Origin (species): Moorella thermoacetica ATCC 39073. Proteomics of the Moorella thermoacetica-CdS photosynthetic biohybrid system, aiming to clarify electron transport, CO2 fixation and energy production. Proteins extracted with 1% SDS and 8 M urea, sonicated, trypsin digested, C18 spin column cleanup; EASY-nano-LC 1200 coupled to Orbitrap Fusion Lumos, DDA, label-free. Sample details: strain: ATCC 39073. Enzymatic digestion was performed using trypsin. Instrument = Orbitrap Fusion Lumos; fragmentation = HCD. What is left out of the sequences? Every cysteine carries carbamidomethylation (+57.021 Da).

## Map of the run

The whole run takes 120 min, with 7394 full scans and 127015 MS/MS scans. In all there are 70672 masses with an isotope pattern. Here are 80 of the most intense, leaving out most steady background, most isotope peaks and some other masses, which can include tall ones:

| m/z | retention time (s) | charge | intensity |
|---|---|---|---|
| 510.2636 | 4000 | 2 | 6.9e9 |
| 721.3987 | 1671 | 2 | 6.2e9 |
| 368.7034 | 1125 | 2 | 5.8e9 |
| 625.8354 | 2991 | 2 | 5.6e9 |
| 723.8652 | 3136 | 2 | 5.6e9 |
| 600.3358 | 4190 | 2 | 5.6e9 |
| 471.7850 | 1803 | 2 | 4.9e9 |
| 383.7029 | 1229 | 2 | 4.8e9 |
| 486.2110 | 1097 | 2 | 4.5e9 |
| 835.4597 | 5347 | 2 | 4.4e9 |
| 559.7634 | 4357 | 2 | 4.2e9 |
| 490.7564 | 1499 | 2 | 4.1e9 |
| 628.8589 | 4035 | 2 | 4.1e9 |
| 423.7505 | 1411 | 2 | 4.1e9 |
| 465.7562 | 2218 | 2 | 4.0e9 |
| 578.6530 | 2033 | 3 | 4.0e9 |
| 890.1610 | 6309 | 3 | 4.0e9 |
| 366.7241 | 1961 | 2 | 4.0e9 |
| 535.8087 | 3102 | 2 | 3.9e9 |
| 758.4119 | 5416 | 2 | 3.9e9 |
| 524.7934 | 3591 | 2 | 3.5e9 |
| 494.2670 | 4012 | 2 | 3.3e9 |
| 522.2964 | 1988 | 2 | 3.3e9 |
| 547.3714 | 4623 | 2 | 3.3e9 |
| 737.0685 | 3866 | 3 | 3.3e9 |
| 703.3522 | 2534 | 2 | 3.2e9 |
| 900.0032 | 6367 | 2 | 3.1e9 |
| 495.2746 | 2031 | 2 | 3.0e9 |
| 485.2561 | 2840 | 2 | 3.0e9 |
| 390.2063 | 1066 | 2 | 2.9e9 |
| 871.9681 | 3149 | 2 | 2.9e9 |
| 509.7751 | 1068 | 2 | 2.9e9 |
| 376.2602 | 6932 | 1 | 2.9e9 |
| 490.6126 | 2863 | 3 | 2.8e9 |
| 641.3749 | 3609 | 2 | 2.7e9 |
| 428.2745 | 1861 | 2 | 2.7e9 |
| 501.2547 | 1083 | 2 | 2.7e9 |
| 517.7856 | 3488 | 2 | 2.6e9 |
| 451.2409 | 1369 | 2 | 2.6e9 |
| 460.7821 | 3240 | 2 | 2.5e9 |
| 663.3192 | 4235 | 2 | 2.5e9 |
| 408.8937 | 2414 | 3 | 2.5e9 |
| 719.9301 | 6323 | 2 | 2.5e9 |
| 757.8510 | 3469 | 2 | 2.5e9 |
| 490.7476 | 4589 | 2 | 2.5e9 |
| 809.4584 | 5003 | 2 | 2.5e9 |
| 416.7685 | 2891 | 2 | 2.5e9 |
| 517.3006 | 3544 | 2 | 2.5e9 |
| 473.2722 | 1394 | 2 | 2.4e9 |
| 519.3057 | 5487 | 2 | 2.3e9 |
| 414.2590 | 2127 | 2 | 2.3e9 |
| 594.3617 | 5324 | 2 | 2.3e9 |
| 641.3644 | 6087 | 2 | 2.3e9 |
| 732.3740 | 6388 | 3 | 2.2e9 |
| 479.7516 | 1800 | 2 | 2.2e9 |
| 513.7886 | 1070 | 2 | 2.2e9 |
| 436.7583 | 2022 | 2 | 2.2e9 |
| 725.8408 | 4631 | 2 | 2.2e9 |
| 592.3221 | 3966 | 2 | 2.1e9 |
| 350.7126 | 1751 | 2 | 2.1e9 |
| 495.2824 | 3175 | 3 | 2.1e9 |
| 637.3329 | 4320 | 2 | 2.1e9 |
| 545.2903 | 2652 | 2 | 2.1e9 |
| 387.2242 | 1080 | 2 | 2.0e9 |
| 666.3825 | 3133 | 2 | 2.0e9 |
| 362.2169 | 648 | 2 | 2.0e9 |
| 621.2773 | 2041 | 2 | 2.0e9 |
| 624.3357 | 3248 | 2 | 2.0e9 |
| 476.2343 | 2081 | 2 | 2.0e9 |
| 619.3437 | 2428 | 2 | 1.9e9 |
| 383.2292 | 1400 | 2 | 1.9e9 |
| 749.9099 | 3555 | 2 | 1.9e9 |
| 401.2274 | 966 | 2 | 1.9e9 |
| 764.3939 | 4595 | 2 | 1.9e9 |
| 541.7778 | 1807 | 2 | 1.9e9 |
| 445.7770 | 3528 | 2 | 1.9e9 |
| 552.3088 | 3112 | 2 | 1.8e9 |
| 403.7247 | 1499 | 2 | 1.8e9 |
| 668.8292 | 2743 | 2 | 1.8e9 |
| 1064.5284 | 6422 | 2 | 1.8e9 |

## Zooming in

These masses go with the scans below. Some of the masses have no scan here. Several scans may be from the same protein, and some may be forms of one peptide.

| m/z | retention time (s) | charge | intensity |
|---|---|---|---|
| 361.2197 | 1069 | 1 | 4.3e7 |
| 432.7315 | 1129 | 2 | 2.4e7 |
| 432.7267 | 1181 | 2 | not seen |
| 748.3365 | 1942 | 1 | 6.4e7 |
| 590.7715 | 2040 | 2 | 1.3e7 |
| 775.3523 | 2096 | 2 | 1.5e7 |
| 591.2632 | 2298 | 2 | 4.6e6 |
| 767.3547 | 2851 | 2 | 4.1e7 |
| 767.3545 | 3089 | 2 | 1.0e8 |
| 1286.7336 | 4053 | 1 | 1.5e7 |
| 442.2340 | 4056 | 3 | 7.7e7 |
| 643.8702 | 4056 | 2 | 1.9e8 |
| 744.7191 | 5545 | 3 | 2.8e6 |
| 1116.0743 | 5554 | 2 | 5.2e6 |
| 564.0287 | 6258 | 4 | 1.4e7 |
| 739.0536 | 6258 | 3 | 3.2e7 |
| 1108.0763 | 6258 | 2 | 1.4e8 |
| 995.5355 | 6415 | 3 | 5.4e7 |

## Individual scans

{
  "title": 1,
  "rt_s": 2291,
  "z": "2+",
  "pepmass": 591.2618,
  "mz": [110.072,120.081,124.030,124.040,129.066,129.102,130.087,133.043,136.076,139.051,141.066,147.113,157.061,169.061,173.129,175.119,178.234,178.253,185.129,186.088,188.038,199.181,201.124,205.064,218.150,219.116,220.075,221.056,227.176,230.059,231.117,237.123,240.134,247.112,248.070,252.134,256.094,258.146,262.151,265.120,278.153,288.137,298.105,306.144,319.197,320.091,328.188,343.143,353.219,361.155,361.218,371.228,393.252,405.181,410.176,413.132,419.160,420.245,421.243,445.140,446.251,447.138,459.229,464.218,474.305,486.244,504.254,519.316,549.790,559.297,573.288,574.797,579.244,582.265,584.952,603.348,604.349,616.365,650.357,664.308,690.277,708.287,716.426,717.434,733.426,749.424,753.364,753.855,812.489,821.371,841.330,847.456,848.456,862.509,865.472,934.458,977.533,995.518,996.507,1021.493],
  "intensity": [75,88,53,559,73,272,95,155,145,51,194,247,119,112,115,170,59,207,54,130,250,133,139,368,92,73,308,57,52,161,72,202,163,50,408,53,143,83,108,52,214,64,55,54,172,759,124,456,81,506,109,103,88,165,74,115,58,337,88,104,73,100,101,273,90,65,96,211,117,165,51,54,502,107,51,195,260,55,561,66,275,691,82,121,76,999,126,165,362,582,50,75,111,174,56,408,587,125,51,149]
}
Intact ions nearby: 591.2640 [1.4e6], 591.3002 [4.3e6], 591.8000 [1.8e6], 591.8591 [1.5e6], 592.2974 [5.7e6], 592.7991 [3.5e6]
What each peak is: 129.10 -> y1-H2O | 130.09 -> y1-NH3 | 133.04 -> a1 | 147.11 -> y1 | 220.08 -> a2 | 230.06 -> b2-H2O | 248.07 -> b2 | 278.15 -> y2 | 343.14 -> b3-H2O | 361.16 -> b3 | 464.22 -> y4 | 579.24 -> y5 | 690.28 -> y6-H2O | 708.29 -> y6 | 821.37 -> y7 | 934.46 -> y8 | 1021.49 -> y9
Best match: CSLIEN(deam)GEMK, probability 99%
Source protein: 5-oxoprolinase (ATP-hydrolyzing) (Moth_1967, Q2RH24)

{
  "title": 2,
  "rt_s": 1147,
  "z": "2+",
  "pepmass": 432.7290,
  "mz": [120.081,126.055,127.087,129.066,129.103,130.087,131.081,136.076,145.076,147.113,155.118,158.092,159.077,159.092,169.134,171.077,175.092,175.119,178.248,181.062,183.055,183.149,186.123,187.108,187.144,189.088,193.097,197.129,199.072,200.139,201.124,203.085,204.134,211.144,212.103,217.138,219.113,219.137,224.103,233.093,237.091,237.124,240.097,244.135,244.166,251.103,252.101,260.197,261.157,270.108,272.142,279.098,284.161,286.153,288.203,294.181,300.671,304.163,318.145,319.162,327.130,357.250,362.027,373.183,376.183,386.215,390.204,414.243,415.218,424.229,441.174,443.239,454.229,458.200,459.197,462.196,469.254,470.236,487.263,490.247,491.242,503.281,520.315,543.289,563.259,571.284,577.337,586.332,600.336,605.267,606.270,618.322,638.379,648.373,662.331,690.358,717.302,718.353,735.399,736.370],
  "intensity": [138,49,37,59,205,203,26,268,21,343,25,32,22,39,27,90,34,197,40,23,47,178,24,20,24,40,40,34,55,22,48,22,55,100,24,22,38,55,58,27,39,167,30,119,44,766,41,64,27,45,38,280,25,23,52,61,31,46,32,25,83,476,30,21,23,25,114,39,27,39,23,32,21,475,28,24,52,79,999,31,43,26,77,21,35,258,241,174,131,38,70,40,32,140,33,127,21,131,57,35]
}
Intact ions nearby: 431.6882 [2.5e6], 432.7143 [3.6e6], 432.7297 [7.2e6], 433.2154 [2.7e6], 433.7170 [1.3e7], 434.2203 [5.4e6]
What each peak is: 129.10 -> y1-H2O | 130.09 -> y1-NH3 | 136.08 -> immonium Y | 147.11 -> y1 | 189.09 -> a2 | 199.07 -> b2-H2O | 260.20 -> y2 | 270.11 -> b3-H2O | 318.15 -> GYP internal | 327.13 -> b4-H2O | 357.25 -> y3 | 503.28 -> y4-NH3 | 520.32 -> y4 | 577.34 -> y5 | 648.37 -> y6 | 735.40 -> y7
Best match: ESAGYPIK, probability 99%
Source protein: 5-oxoprolinase (ATP-hydrolyzing) (Moth_1967, Q2RH24)

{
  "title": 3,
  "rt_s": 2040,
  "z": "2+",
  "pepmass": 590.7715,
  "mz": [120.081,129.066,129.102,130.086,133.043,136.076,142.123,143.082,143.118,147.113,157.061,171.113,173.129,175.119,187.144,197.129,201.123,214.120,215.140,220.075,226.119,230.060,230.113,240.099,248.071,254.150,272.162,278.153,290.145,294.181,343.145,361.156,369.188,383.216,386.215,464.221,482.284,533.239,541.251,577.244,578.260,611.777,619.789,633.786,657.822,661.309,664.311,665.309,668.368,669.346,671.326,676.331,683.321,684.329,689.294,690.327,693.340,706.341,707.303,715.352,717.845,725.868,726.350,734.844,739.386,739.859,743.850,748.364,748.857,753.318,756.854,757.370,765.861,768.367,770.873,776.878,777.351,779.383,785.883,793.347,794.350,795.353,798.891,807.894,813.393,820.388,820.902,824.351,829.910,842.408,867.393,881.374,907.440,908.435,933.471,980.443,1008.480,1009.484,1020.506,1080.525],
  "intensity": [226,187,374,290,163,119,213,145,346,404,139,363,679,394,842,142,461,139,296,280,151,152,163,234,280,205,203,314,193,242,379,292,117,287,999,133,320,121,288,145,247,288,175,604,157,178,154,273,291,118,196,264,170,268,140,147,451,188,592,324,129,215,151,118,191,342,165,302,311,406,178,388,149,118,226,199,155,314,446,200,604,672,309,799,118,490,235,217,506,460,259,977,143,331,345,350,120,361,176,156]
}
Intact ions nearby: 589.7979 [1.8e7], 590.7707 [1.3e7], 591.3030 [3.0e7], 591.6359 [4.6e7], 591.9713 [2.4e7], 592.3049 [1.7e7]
Against scan 1, the neutral mass is about 0.98 Da lighter. The peaks in common include that scan's b2, b3, y1, y2 and y4. Shifted by that mass: scan 1's y5 to 578.26, y6 to 707.30, y7 to 820.39, y8 to 933.47, y9 to 1020.51.
What each peak is: 129.10 -> y1-H2O | 130.09 -> y1-NH3 | 133.04 -> a1 | 147.11 -> y1 | 220.08 -> a2 | 230.06 -> b2-H2O | 248.07 -> b2 | 278.15 -> y2 | 343.15 -> b3-H2O | 361.16 -> b3 | 464.22 -> y4 | 578.26 -> y5 | 689.29 -> y6-H2O | 707.30 -> y6 | 820.39 -> y7 | 933.47 -> y8 | 1020.51 -> y9
Best match: CSLIENGEMK, probability 99%
Source protein: 5-oxoprolinase (ATP-hydrolyzing) (Moth_1967, Q2RH24)
Probable second peptide in the scan: SLVGAYGQDDR (2+), giving 175.12 -> y1 | 201.12 -> b2 | 290.15 -> y2 | 753.32 -> y6 | 824.35 -> y7 | 881.37 -> y8 | 980.44 -> y9

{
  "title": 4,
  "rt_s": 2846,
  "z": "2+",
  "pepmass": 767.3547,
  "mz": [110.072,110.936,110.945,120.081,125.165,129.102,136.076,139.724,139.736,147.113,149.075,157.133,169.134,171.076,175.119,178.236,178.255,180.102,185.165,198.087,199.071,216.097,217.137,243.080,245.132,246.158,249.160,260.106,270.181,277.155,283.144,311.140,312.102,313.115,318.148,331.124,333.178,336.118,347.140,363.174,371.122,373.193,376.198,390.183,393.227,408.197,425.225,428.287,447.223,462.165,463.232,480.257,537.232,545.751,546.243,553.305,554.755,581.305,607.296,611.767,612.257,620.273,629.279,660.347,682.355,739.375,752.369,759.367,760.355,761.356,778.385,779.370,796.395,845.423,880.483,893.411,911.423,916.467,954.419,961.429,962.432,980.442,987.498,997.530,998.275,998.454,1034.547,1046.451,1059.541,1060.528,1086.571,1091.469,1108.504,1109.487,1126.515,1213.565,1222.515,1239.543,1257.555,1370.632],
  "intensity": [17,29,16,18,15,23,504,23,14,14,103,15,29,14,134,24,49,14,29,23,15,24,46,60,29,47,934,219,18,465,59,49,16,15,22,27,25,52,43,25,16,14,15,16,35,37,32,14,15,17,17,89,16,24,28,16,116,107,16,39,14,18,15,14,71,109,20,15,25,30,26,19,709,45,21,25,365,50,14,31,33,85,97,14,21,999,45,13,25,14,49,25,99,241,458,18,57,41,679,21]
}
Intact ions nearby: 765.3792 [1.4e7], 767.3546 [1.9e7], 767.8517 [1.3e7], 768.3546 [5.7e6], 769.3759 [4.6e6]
What each peak is: 120.08 -> immonium F | 136.08 -> immonium Y | 175.12 -> y1 | 198.09 -> QS-H2O internal | 216.10 -> QS internal | 217.14 -> IM-CO internal | 245.13 -> IM internal | 246.16 -> y2 | 249.16 -> a2 | 260.11 -> MQ internal | 277.16 -> b2 | 313.12 -> QSN(deam)-H2O internal | 331.12 -> QSN(deam) internal | 347.14 -> MQS internal | 373.19 -> IMQ internal | 376.20 -> y3-NH3 | 390.18 -> b3-H2O | 393.23 -> y3 | 408.20 -> b3 | 462.17 -> MQSN(deam) internal | 463.23 -> y4-NH3 | 480.26 -> y4 | 554.76 -> y11-H2O^2+ | 581.31 -> y5 | 620.27 -> y12-H2O^2+ | 629.28 -> y12^2+ | 682.36 -> y6 | 739.38 -> y7 | 778.39 -> y8-H2O | 779.37 -> y8-NH3 | 796.40 -> y8 | 893.41 -> y9-H2O | 911.42 -> y9 | 980.44 -> y10-H2O | 998.45 -> y10 | 1108.50 -> y11-H2O | 1109.49 -> y11-NH3 | 1126.52 -> y11 | 1239.54 -> y12-H2O | 1257.56 -> y12 | 1370.63 -> y13
Best match: YIMQSN(deam)GGTTSFAR, probability 99%
Source protein: 5-oxoprolinase (ATP-hydrolyzing) (Moth_1967, Q2RH24)

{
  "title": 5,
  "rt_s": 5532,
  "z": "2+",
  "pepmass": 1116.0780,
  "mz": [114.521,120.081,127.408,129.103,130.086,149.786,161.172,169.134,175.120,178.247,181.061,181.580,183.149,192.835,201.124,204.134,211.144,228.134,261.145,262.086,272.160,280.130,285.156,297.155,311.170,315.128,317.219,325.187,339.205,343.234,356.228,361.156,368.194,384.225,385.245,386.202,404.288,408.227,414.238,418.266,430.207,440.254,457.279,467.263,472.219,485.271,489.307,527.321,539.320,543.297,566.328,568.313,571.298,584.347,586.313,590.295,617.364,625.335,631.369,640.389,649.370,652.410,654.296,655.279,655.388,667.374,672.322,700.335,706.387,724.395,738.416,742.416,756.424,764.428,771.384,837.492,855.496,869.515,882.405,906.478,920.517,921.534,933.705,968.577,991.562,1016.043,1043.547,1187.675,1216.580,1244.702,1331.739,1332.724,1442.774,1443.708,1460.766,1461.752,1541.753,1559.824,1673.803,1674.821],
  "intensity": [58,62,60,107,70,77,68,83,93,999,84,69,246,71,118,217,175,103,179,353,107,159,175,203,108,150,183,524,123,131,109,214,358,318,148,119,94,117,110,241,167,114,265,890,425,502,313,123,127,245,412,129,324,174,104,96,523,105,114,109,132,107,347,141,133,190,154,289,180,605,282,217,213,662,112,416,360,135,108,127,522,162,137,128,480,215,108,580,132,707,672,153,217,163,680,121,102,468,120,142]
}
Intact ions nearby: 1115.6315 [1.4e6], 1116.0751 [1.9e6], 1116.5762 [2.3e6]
What each peak is: 120.08 -> immonium F | 129.10 -> y1-H2O | 130.09 -> y1-NH3 | 204.13 -> y2 | 228.13 -> VAG internal | 272.16 -> TLG internal | 280.13 -> b3-H2O | 317.22 -> y3 | 325.19 -> PIN internal | 361.16 -> NM(ox)V internal | 418.27 -> y4 | 472.22 -> PINM(ox) internal | 489.31 -> y5 | 617.36 -> y7 | 654.30 -> b6-H2O | 655.28 -> b6-NH3 | 700.34 -> PINM(ox)VE internal | 764.43 -> y8 | 771.38 -> b7 | 882.41 -> b8-H2O | 920.52 -> y10 | 991.56 -> y11 | 1016.04 -> y21^2+ | 1187.68 -> y13 | 1244.70 -> y14 | 1331.74 -> y15 | 1442.77 -> y16-H2O | 1460.77 -> y16 | 1559.82 -> y17
Best match: EAPINM(ox)VESGPVAGVFGAATLGK, probability 99%
Source protein: 5-oxoprolinase (ATP-hydrolyzing) (Moth_1967, Q2RH24)

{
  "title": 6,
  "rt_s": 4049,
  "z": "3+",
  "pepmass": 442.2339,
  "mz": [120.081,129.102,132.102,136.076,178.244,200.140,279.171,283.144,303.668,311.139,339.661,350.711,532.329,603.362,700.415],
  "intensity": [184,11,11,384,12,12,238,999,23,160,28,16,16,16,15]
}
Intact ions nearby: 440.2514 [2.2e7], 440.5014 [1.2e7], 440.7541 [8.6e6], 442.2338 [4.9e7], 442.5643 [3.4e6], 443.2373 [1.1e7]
What each peak is: nothing assigned
Best match: unknown

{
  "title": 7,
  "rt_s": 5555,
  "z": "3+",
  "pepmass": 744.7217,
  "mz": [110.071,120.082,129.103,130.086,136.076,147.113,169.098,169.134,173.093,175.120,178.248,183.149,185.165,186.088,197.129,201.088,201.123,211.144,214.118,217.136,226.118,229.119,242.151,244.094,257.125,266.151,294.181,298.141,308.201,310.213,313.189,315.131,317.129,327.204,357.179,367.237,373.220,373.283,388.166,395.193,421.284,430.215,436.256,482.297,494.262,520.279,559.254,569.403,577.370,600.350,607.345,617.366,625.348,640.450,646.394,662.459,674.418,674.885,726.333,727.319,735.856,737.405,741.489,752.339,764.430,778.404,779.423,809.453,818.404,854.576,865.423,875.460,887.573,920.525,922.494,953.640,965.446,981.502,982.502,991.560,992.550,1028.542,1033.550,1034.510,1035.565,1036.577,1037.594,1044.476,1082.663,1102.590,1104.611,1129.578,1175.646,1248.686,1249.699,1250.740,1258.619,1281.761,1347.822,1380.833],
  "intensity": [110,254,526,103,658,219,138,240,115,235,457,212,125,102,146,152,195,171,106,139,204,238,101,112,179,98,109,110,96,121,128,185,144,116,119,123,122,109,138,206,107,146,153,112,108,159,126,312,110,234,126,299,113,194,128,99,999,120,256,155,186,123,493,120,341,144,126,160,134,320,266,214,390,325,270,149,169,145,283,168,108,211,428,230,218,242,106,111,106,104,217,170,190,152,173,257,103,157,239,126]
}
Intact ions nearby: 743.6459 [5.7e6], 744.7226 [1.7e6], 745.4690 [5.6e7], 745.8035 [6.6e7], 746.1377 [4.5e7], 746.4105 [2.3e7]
What each peak is: 120.08 -> immonium F | 129.10 -> y1-H2O | 130.09 -> y1-NH3 | 147.11 -> y1 | 173.09 -> a2 | 201.09 -> b2 | 201.12 -> y4-NH3^2+ | 298.14 -> b3 | 617.37 -> y7 | 764.43 -> y8 | 920.53 -> y10 | 991.56 -> y11 | 1044.48 -> b10
Best match: EAPINM(ox)VESGPVAGVFGAATLGK via the M+1 peak, probability 85%
Source protein: 5-oxoprolinase (ATP-hydrolyzing) (Moth_1967, Q2RH24)

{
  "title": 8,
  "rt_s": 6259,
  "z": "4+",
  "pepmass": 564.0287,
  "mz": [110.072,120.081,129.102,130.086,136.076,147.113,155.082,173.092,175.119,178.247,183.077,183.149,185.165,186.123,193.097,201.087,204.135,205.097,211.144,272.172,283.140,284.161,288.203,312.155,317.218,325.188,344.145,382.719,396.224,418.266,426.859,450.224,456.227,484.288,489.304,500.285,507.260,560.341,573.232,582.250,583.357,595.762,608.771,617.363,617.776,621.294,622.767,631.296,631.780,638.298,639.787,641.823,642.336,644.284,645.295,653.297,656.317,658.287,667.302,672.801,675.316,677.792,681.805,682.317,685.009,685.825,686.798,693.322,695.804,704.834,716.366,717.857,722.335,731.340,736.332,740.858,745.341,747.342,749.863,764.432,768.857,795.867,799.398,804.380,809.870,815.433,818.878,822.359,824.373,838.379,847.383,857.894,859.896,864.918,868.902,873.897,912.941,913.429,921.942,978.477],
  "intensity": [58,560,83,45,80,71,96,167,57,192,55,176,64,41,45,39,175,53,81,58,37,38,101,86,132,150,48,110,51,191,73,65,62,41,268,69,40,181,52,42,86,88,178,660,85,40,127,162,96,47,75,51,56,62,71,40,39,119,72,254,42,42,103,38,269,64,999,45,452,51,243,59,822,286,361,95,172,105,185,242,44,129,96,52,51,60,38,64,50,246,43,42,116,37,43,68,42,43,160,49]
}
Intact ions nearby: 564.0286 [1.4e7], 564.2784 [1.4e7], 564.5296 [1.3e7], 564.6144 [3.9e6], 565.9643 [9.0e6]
Against scan 5, this peptide measures about 21.94 Da heavier. Shared peaks include scan 5's y2, y3, y4, y5, y7 and y8.
What each peak is: 120.08 -> immonium F | 129.10 -> y1-H2O | 130.09 -> y1-NH3 | 147.11 -> y1 | 173.09 -> a2 | 183.08 -> b2-H2O | 186.12 -> y2-H2O | 201.09 -> b2 | 204.14 -> y2 | 317.22 -> y3 | 325.19 -> PIN internal | 382.72 -> y8^2+ | 396.22 -> APIN internal | 418.27 -> y4 | 456.23 -> PINM internal | 489.30 -> y5 | 507.26 -> b5-H2O | 560.34 -> y6 | 617.36 -> y7 | 638.30 -> b6-H2O | 740.86 -> y16-H2O^2+ | 749.86 -> y16^2+ | 764.43 -> y8 | 799.40 -> y17^2+ | 864.92 -> y18^2+ | 912.94 -> y19-H2O^2+ | 913.43 -> y19-NH3^2+ | 921.94 -> y19^2+ | 978.48 -> y20^2+
Best match: EAPINMVESGPVAGVFGAATLGK + a calcium ion in place of two protons (+37.947 Da) (site open), probability 90%
Source protein: 5-oxoprolinase (ATP-hydrolyzing) (Moth_1967, Q2RH24)

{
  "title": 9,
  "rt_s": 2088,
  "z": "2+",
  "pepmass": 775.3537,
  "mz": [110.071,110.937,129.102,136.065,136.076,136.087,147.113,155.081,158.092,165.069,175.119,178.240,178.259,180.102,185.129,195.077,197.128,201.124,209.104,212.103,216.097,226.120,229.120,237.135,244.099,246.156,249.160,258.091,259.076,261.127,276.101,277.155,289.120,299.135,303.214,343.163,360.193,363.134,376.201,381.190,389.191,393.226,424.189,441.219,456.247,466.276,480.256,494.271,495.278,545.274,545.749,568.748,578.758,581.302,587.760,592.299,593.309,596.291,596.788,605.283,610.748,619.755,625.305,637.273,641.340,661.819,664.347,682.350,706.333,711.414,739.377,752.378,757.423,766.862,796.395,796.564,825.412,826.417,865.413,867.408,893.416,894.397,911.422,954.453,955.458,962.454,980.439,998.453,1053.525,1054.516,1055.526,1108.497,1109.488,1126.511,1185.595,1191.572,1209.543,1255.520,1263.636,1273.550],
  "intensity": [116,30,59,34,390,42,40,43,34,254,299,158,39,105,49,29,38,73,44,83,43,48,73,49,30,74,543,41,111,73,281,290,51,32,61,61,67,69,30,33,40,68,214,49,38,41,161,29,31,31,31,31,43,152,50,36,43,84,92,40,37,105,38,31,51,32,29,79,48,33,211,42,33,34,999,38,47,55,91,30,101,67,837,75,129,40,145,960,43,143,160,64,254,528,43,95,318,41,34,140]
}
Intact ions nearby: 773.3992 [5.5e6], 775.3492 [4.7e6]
Against scan 4, this peptide measures about 16.00 Da heavier. The peaks in common include scan 4's y4, y5, y6, y7, y8, y9, y10 and y11. Shifted by that mass, divided by the ion's charge: scan 4's b3 to 424.19, y12 to 1273.55, y12^2+ to 637.27.
What each peak is: 136.08 -> immonium Y | 158.09 -> y1-NH3 | 175.12 -> y1 | 216.10 -> QS internal | 246.16 -> y2 | 249.16 -> a2 | 261.13 -> IM(ox) internal | 276.10 -> M(ox)Q internal | 277.16 -> b2 | 360.19 -> b3-CH4SO | 363.13 -> M(ox)QS internal | 376.20 -> y3-NH3 | 393.23 -> y3 | 424.19 -> b3 | 480.26 -> y4 | 581.30 -> y5 | 637.27 -> y12^2+ | 664.35 -> y6-H2O | 682.35 -> y6 | 739.38 -> y7 | 796.40 -> y8 | 893.42 -> y9-H2O | 894.40 -> y9-NH3 | 911.42 -> y9 | 980.44 -> y10-H2O | 998.45 -> y10 | 1108.50 -> y11-H2O | 1109.49 -> y11-NH3 | 1126.51 -> y11 | 1209.54 -> y12-CH4SO | 1273.55 -> y12
Best match: YIM(ox)QSN(deam)GGTTSFAR, probability 99%
Source protein: 5-oxoprolinase (ATP-hydrolyzing) (Moth_1967, Q2RH24)

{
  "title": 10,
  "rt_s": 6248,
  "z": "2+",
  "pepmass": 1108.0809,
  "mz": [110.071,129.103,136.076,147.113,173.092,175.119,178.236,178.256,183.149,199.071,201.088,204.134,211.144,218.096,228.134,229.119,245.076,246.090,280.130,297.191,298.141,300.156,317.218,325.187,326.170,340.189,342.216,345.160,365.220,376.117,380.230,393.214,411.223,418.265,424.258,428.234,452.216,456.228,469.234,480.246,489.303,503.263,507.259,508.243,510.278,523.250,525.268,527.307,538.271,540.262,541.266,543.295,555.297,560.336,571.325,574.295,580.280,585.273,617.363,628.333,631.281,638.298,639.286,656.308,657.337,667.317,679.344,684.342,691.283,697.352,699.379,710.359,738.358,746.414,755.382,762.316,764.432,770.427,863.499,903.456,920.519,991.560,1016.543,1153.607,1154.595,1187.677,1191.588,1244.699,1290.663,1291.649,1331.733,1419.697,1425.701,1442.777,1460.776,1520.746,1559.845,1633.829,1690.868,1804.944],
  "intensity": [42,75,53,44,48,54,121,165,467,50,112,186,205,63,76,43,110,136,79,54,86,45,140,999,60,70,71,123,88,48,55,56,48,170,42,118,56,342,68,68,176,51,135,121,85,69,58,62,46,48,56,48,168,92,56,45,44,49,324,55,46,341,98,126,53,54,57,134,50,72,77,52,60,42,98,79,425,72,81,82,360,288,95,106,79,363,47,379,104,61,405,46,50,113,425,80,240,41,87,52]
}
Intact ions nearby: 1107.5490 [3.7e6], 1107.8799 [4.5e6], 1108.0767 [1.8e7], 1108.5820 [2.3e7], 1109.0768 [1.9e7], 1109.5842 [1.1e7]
Against scan 5, the neutral mass is about 15.99 Da lighter. Recurring here: scan 5's y8, y10, y11, y13, y14, y15, y16 and y17. Shifted by that mass: that scan's b7 to 755.38.
What each peak is: 129.10 -> y1-H2O | 147.11 -> y1 | 173.09 -> a2 | 183.15 -> PI-CO internal | 201.09 -> b2 | 204.13 -> y2 | 211.14 -> PI internal | 218.10 -> NM-CO internal | 228.13 -> IN internal | 229.12 -> VE internal | 246.09 -> NM internal | 280.13 -> b3-H2O | 298.14 -> b3 | 317.22 -> y3 | 325.19 -> PIN internal | 345.16 -> NMV internal | 393.21 -> b4-H2O | 411.22 -> b4 | 418.27 -> y4 | 424.26 -> PVAGV internal | 456.23 -> PINM internal | 489.30 -> y5 | 507.26 -> b5-H2O | 508.24 -> b5-NH3 | 525.27 -> b5 | 555.30 -> PINMV internal | 560.34 -> y6 | 571.33 -> PVAGVF internal | 617.36 -> y7 | 638.30 -> b6-H2O | 639.29 -> b6-NH3 | 656.31 -> b6 | 684.34 -> PINMVE internal | 738.36 -> b7-NH3 | 746.41 -> y8-H2O | 755.38 -> b7 | 764.43 -> y8 | 863.50 -> y9 | 920.52 -> y10 | 991.56 -> y11 | 1187.68 -> y13 | 1244.70 -> y14 | 1331.73 -> y15 | 1442.78 -> y16-H2O | 1460.78 -> y16 | 1559.85 -> y17 | 1690.87 -> y18 | 1804.94 -> y19
Best match: EAPINMVESGPVAGVFGAATLGK, probability 99%
Source protein: 5-oxoprolinase (ATP-hydrolyzing) (Moth_1967, Q2RH24)

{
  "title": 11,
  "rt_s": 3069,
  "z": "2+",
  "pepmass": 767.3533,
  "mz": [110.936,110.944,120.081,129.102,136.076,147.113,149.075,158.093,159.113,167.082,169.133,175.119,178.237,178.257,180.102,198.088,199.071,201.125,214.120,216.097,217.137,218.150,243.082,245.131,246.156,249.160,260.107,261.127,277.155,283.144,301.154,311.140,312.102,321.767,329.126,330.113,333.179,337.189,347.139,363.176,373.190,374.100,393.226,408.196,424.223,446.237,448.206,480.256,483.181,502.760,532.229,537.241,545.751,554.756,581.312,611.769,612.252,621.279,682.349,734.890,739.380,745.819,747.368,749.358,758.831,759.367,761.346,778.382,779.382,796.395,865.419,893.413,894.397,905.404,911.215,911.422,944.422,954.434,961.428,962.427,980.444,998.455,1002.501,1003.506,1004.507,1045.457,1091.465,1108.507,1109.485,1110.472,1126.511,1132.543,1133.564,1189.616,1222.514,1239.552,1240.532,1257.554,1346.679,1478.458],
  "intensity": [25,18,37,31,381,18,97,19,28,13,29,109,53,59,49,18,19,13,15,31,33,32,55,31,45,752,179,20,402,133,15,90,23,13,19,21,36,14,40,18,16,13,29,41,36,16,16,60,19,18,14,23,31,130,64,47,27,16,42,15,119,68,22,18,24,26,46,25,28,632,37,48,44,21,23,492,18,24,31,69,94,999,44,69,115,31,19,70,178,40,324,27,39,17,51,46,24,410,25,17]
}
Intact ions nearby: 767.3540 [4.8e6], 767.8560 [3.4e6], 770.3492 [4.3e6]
Same precursor as scan 4, but 4 min later. Recurring here: that scan's y4, y6, y7, y8, y9, y10, y11 and y12.
What each peak is: 120.08 -> immonium F | 136.08 -> immonium Y | 158.09 -> y1-NH3 | 175.12 -> y1 | 198.09 -> QS-H2O internal | 216.10 -> QS internal | 217.14 -> IM-CO internal | 245.13 -> IM internal | 246.16 -> y2 | 249.16 -> a2 | 260.11 -> MQ internal | 277.16 -> b2 | 329.13 -> MQS-H2O internal | 347.14 -> MQS internal | 373.19 -> IMQ internal | 393.23 -> y3 | 408.20 -> b3 | 480.26 -> y4 | 554.76 -> y11-H2O^2+ | 682.35 -> y6 | 739.38 -> y7 | 778.38 -> y8-H2O | 796.40 -> y8 | 893.41 -> y9-H2O | 894.40 -> y9-NH3 | 911.42 -> y9 | 980.44 -> y10-H2O | 998.46 -> y10 | 1108.51 -> y11-H2O | 1109.49 -> y11-NH3 | 1126.51 -> y11 | 1239.55 -> y12-H2O | 1240.53 -> y12-NH3 | 1257.55 -> y12
Best match: YIMQSN(deam)GGTTSFAR, probability 99%
Source protein: 5-oxoprolinase (ATP-hydrolyzing) (Moth_1967, Q2RH24)

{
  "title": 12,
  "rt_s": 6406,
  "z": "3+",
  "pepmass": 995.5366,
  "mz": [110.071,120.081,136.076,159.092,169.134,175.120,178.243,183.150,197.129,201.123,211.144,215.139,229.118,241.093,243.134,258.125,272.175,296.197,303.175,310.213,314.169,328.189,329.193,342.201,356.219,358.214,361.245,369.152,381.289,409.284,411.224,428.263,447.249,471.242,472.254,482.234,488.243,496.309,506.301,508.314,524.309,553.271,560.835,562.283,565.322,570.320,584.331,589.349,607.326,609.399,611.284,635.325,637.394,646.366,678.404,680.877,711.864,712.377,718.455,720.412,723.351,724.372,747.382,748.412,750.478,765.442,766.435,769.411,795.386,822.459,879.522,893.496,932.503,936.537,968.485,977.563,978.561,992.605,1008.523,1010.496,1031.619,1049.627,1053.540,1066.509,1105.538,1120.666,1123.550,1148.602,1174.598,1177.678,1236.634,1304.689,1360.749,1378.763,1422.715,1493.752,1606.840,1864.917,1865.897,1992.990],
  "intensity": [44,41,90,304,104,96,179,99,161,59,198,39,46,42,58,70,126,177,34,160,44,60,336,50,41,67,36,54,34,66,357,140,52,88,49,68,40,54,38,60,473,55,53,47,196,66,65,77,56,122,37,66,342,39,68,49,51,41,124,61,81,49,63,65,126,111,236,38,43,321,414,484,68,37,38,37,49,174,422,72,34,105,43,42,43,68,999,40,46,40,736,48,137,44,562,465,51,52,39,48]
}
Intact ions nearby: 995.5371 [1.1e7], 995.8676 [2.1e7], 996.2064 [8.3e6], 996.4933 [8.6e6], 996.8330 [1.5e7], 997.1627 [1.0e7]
What each peak is: 110.07 -> immonium H | 159.09 -> immonium W | 169.13 -> PV-CO internal | 175.12 -> y1 | 183.15 -> a2 | 197.13 -> PV internal | 201.12 -> SI internal | 211.14 -> b2 | 215.14 -> IE-CO internal | 229.12 -> DI internal | 243.13 -> IE internal | 258.13 -> AW internal | 272.18 -> y2 | 296.20 -> PVV internal | 310.21 -> b3 | 314.17 -> VVD internal | 328.19 -> VDI internal | 329.19 -> y3 | 342.20 -> DII internal | 356.22 -> IIE internal | 381.29 -> a4 | 409.28 -> b4 | 411.22 -> PVVD internal | 428.26 -> y4 | 447.25 -> y9^2+ | 506.30 -> b5-H2O | 524.31 -> b5 | 553.27 -> y11-H2O^2+ | 562.28 -> y11^2+ | 565.32 -> y5 | 609.40 -> a6 | 637.39 -> b6 | 678.40 -> y6 | 711.86 -> y13^2+ | 747.38 -> y14^2+ | 748.41 -> y7-NH3 | 750.48 -> b7 | 765.44 -> y7 | 822.46 -> y8 | 879.52 -> b8 | 893.50 -> y9 | 968.49 -> y20^2+ | 992.61 -> b9 | 1008.52 -> y10 | 1031.62 -> b10-H2O | 1049.63 -> b10 | 1053.54 -> y22^2+ | 1105.54 -> y11-H2O | 1120.67 -> b11 | 1123.55 -> y11 | 1174.60 -> y24^2+ | 1177.68 -> b12 | 1236.63 -> y12 | 1360.75 -> b15-H2O | 1378.76 -> b15 | 1422.72 -> y13 | 1493.75 -> y14 | 1606.84 -> y15 | 1864.92 -> y19 | 1992.99 -> y21
Best match: IPVVDIIEIGAGGGSIAWIDDAGSLHVGPR, probability 95%
Source protein: 5-oxoprolinase (ATP-hydrolyzing) (Moth_1967, Q2RH24)

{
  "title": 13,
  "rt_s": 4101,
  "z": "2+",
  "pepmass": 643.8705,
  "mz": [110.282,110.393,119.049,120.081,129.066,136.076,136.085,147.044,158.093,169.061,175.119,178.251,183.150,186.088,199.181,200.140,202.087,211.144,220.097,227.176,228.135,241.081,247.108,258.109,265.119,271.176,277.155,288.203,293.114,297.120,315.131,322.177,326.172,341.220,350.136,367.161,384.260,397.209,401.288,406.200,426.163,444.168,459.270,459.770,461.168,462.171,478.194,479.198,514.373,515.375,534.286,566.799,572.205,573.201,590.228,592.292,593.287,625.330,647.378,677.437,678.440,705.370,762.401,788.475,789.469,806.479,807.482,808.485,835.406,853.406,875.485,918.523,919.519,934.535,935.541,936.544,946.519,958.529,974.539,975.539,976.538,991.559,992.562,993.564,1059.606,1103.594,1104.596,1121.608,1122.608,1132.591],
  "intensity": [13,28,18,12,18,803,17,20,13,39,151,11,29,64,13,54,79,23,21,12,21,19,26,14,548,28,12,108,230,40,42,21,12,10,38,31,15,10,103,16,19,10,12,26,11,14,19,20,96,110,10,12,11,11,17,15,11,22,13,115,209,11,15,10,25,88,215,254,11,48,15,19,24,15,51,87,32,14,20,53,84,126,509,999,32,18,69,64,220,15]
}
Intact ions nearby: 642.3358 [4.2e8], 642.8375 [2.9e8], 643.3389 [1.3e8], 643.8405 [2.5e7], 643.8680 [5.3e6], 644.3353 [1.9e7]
What each peak is: 200.14 -> a2 | 228.14 -> b2 | 341.22 -> b3 | 534.29 -> y6 | 647.38 -> y7 | 762.40 -> y8 | 875.49 -> y9 | 946.52 -> y10 | 1059.61 -> y11 | 1122.61 -> b12-H2O
Best match: NIIALDIGGTTAK, probability 90%
Source protein: 5-oxoprolinase (ATP-hydrolyzing) (Moth_1967, Q2RH24)
Probable second peptide in the scan: YEGQEYLIIR (2+), giving 175.12 -> y1 | 288.20 -> y2 | 293.11 -> b2 | 350.14 -> b3 | 401.29 -> y3 | 478.19 -> b4 | 514.37 -> y4 | 677.44 -> y5 | 806.48 -> y6 | 934.54 -> y7 | 991.56 -> y8

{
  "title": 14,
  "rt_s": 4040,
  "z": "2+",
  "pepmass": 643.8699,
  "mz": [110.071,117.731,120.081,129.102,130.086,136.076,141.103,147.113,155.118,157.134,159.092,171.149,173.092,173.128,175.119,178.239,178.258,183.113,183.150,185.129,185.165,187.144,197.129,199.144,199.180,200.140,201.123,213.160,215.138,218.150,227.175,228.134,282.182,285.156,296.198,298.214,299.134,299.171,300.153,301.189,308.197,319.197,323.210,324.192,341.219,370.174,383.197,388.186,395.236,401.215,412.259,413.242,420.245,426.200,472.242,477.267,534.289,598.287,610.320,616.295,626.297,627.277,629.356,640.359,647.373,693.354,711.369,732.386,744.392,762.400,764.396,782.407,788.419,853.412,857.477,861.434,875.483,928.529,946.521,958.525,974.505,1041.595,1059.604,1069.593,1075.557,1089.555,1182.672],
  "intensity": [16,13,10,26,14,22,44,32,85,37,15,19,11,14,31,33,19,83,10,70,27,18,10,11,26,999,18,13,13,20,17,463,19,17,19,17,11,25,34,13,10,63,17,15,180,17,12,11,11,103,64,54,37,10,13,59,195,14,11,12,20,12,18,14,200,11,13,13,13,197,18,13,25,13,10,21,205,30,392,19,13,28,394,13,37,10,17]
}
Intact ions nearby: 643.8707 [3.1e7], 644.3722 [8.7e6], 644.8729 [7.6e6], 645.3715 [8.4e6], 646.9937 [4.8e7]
Same precursor as scan 13. Recurring here: scan 13's b2, b3, y6, y7, y8, y9, y10 and y11.
What each peak is: 129.10 -> y1-H2O | 130.09 -> y1-NH3 | 147.11 -> y1 | 157.13 -> IA-CO internal | 173.09 -> TA internal | 185.13 -> IA internal | 199.18 -> II-CO internal | 200.14 -> a2 | 201.12 -> y2-NH3 | 218.15 -> y2 | 227.18 -> II internal | 228.13 -> b2 | 298.21 -> IIA internal | 300.15 -> ALD internal | 301.19 -> y3-H2O | 319.20 -> y3 | 323.21 -> b3-H2O | 324.19 -> y7^2+ | 341.22 -> b3 | 412.26 -> b4 | 413.24 -> IALD internal | 420.25 -> y4 | 477.27 -> y5 | 534.29 -> y6 | 629.36 -> y7-H2O | 647.37 -> y7 | 744.39 -> y8-H2O | 762.40 -> y8 | 857.48 -> y9-H2O | 875.48 -> y9 | 946.52 -> y10 | 1041.60 -> y11-H2O | 1059.60 -> y11 | 1069.59 -> b11
Best match: NIIALDIGGTTAK, probability 99%
Source protein: 5-oxoprolinase (ATP-hydrolyzing) (Moth_1967, Q2RH24)

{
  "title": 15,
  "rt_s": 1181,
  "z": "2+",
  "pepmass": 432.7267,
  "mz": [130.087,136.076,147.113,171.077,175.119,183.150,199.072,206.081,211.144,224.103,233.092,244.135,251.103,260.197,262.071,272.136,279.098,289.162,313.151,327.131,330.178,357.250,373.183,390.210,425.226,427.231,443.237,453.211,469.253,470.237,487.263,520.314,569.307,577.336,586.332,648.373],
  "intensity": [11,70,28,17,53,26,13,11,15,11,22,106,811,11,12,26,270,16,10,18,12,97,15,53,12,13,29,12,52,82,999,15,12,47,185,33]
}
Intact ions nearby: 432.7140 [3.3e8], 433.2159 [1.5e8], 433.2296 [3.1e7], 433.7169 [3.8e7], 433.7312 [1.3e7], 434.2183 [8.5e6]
Same precursor as scan 2. Shared peaks include that scan's y1, y2, y3, y4, y5 and y6.
What each peak is: 130.09 -> y1-NH3 | 136.08 -> immonium Y | 147.11 -> y1 | 199.07 -> b2-H2O | 260.20 -> y2 | 327.13 -> b4-H2O | 357.25 -> y3 | 520.31 -> y4 | 577.34 -> y5 | 648.37 -> y6
Best match: ESAGYPIK, probability 90%
Source protein: 5-oxoprolinase (ATP-hydrolyzing) (Moth_1967, Q2RH24)

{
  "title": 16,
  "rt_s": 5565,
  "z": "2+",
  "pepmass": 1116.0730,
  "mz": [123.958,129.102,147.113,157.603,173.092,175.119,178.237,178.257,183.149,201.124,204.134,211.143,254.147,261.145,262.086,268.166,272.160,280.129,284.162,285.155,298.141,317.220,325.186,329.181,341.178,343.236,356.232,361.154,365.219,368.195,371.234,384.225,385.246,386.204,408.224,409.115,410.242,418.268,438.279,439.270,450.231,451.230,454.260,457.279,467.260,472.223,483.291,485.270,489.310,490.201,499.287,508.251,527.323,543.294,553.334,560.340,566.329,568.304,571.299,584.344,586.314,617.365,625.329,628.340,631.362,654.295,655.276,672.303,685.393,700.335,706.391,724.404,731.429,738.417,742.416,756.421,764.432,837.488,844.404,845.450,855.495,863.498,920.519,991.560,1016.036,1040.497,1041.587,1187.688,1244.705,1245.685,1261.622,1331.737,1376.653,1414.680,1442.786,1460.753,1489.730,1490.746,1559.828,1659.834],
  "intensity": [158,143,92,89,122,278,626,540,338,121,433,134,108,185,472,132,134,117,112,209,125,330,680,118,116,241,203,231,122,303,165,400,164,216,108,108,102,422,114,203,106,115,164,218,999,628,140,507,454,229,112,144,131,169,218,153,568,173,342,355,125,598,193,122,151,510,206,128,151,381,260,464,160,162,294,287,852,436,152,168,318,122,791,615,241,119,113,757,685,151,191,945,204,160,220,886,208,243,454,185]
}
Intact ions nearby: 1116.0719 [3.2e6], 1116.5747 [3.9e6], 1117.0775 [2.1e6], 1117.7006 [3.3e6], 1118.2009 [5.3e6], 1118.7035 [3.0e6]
The same precursor as scan 5. The peaks in common include scan 5's y8, y10, y11, y13, y14, y15, y17 and y21^2+.
What each peak is: 129.10 -> y1-H2O | 147.11 -> y1 | 173.09 -> a2 | 204.13 -> y2 | 268.17 -> PVA internal | 272.16 -> TLG internal | 280.13 -> b3-H2O | 298.14 -> b3 | 317.22 -> y3 | 325.19 -> PIN internal | 361.15 -> NM(ox)V internal | 418.27 -> y4 | 472.22 -> PINM(ox) internal | 489.31 -> y5 | 490.20 -> NM(ox)VE internal | 560.34 -> y6 | 617.37 -> y7 | 654.30 -> b6-H2O | 655.28 -> b6-NH3 | 672.30 -> b6 | 700.34 -> PINM(ox)VE internal | 764.43 -> y8 | 863.50 -> y9 | 920.52 -> y10 | 991.56 -> y11 | 1016.04 -> y21^2+ | 1187.69 -> y13 | 1244.71 -> y14 | 1331.74 -> y15 | 1442.79 -> y16-H2O | 1559.83 -> y17
Best match: EAPINM(ox)VESGPVAGVFGAATLGK, probability 99%
Source protein: 5-oxoprolinase (ATP-hydrolyzing) (Moth_1967, Q2RH24)

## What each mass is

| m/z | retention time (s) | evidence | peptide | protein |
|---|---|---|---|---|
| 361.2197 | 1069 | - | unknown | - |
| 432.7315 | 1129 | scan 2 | ESAGYPIK | 5-oxoprolinase (ATP-hydrolyzing) (Q2RH24) |
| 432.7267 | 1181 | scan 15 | ESAGYPIK | 5-oxoprolinase (ATP-hydrolyzing) (Q2RH24) |
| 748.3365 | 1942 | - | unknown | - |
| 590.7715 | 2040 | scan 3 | CSLIENGEMK | 5-oxoprolinase (ATP-hydrolyzing) (Q2RH24) |
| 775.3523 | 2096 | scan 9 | YIM(ox)QSN(deam)GGTTSFAR | 5-oxoprolinase (ATP-hydrolyzing) (Q2RH24) |
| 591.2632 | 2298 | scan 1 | CSLIEN(deam)GEMK | 5-oxoprolinase (ATP-hydrolyzing) (Q2RH24) |
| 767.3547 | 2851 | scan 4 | YIMQSN(deam)GGTTSFAR | 5-oxoprolinase (ATP-hydrolyzing) (Q2RH24) |
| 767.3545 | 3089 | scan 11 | YIMQSN(deam)GGTTSFAR | 5-oxoprolinase (ATP-hydrolyzing) (Q2RH24) |
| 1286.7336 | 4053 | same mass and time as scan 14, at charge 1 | NIIALDIGGTTAK | 5-oxoprolinase (ATP-hydrolyzing) (Q2RH24) |
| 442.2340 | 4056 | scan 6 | unknown | - |
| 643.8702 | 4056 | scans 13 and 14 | NIIALDIGGTTAK | 5-oxoprolinase (ATP-hydrolyzing) (Q2RH24) |
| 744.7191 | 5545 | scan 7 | EAPINM(ox)VESGPVAGVFGAATLGK via the M+1 peak | 5-oxoprolinase (ATP-hydrolyzing) (Q2RH24) |
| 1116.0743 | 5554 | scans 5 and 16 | EAPINM(ox)VESGPVAGVFGAATLGK | 5-oxoprolinase (ATP-hydrolyzing) (Q2RH24) |
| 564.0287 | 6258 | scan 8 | EAPINMVESGPVAGVFGAATLGK and a calcium ion in place of two protons (+37.947 Da), position not fixed by the fragments | 5-oxoprolinase (ATP-hydrolyzing) (Q2RH24) |
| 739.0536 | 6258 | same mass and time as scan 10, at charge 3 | EAPINMVESGPVAGVFGAATLGK | 5-oxoprolinase (ATP-hydrolyzing) (Q2RH24) |
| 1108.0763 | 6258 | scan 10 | EAPINMVESGPVAGVFGAATLGK | 5-oxoprolinase (ATP-hydrolyzing) (Q2RH24) |
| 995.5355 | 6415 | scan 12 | IPVVDIIEIGAGGGSIAWIDDAGSLHVGPR | 5-oxoprolinase (ATP-hydrolyzing) (Q2RH24) |

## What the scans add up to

- Scans 1, 2, 3, 4, 5, 7, 8, 9, 10, 11, 12, 13, 14, 15 and 16: 6 peptides of 5-oxoprolinase (ATP-hydrolyzing) (Moth_1967, Q2RH24). These scans cover residues 232-245, 248-270, 276-298 and 310-347 of its 683 residues.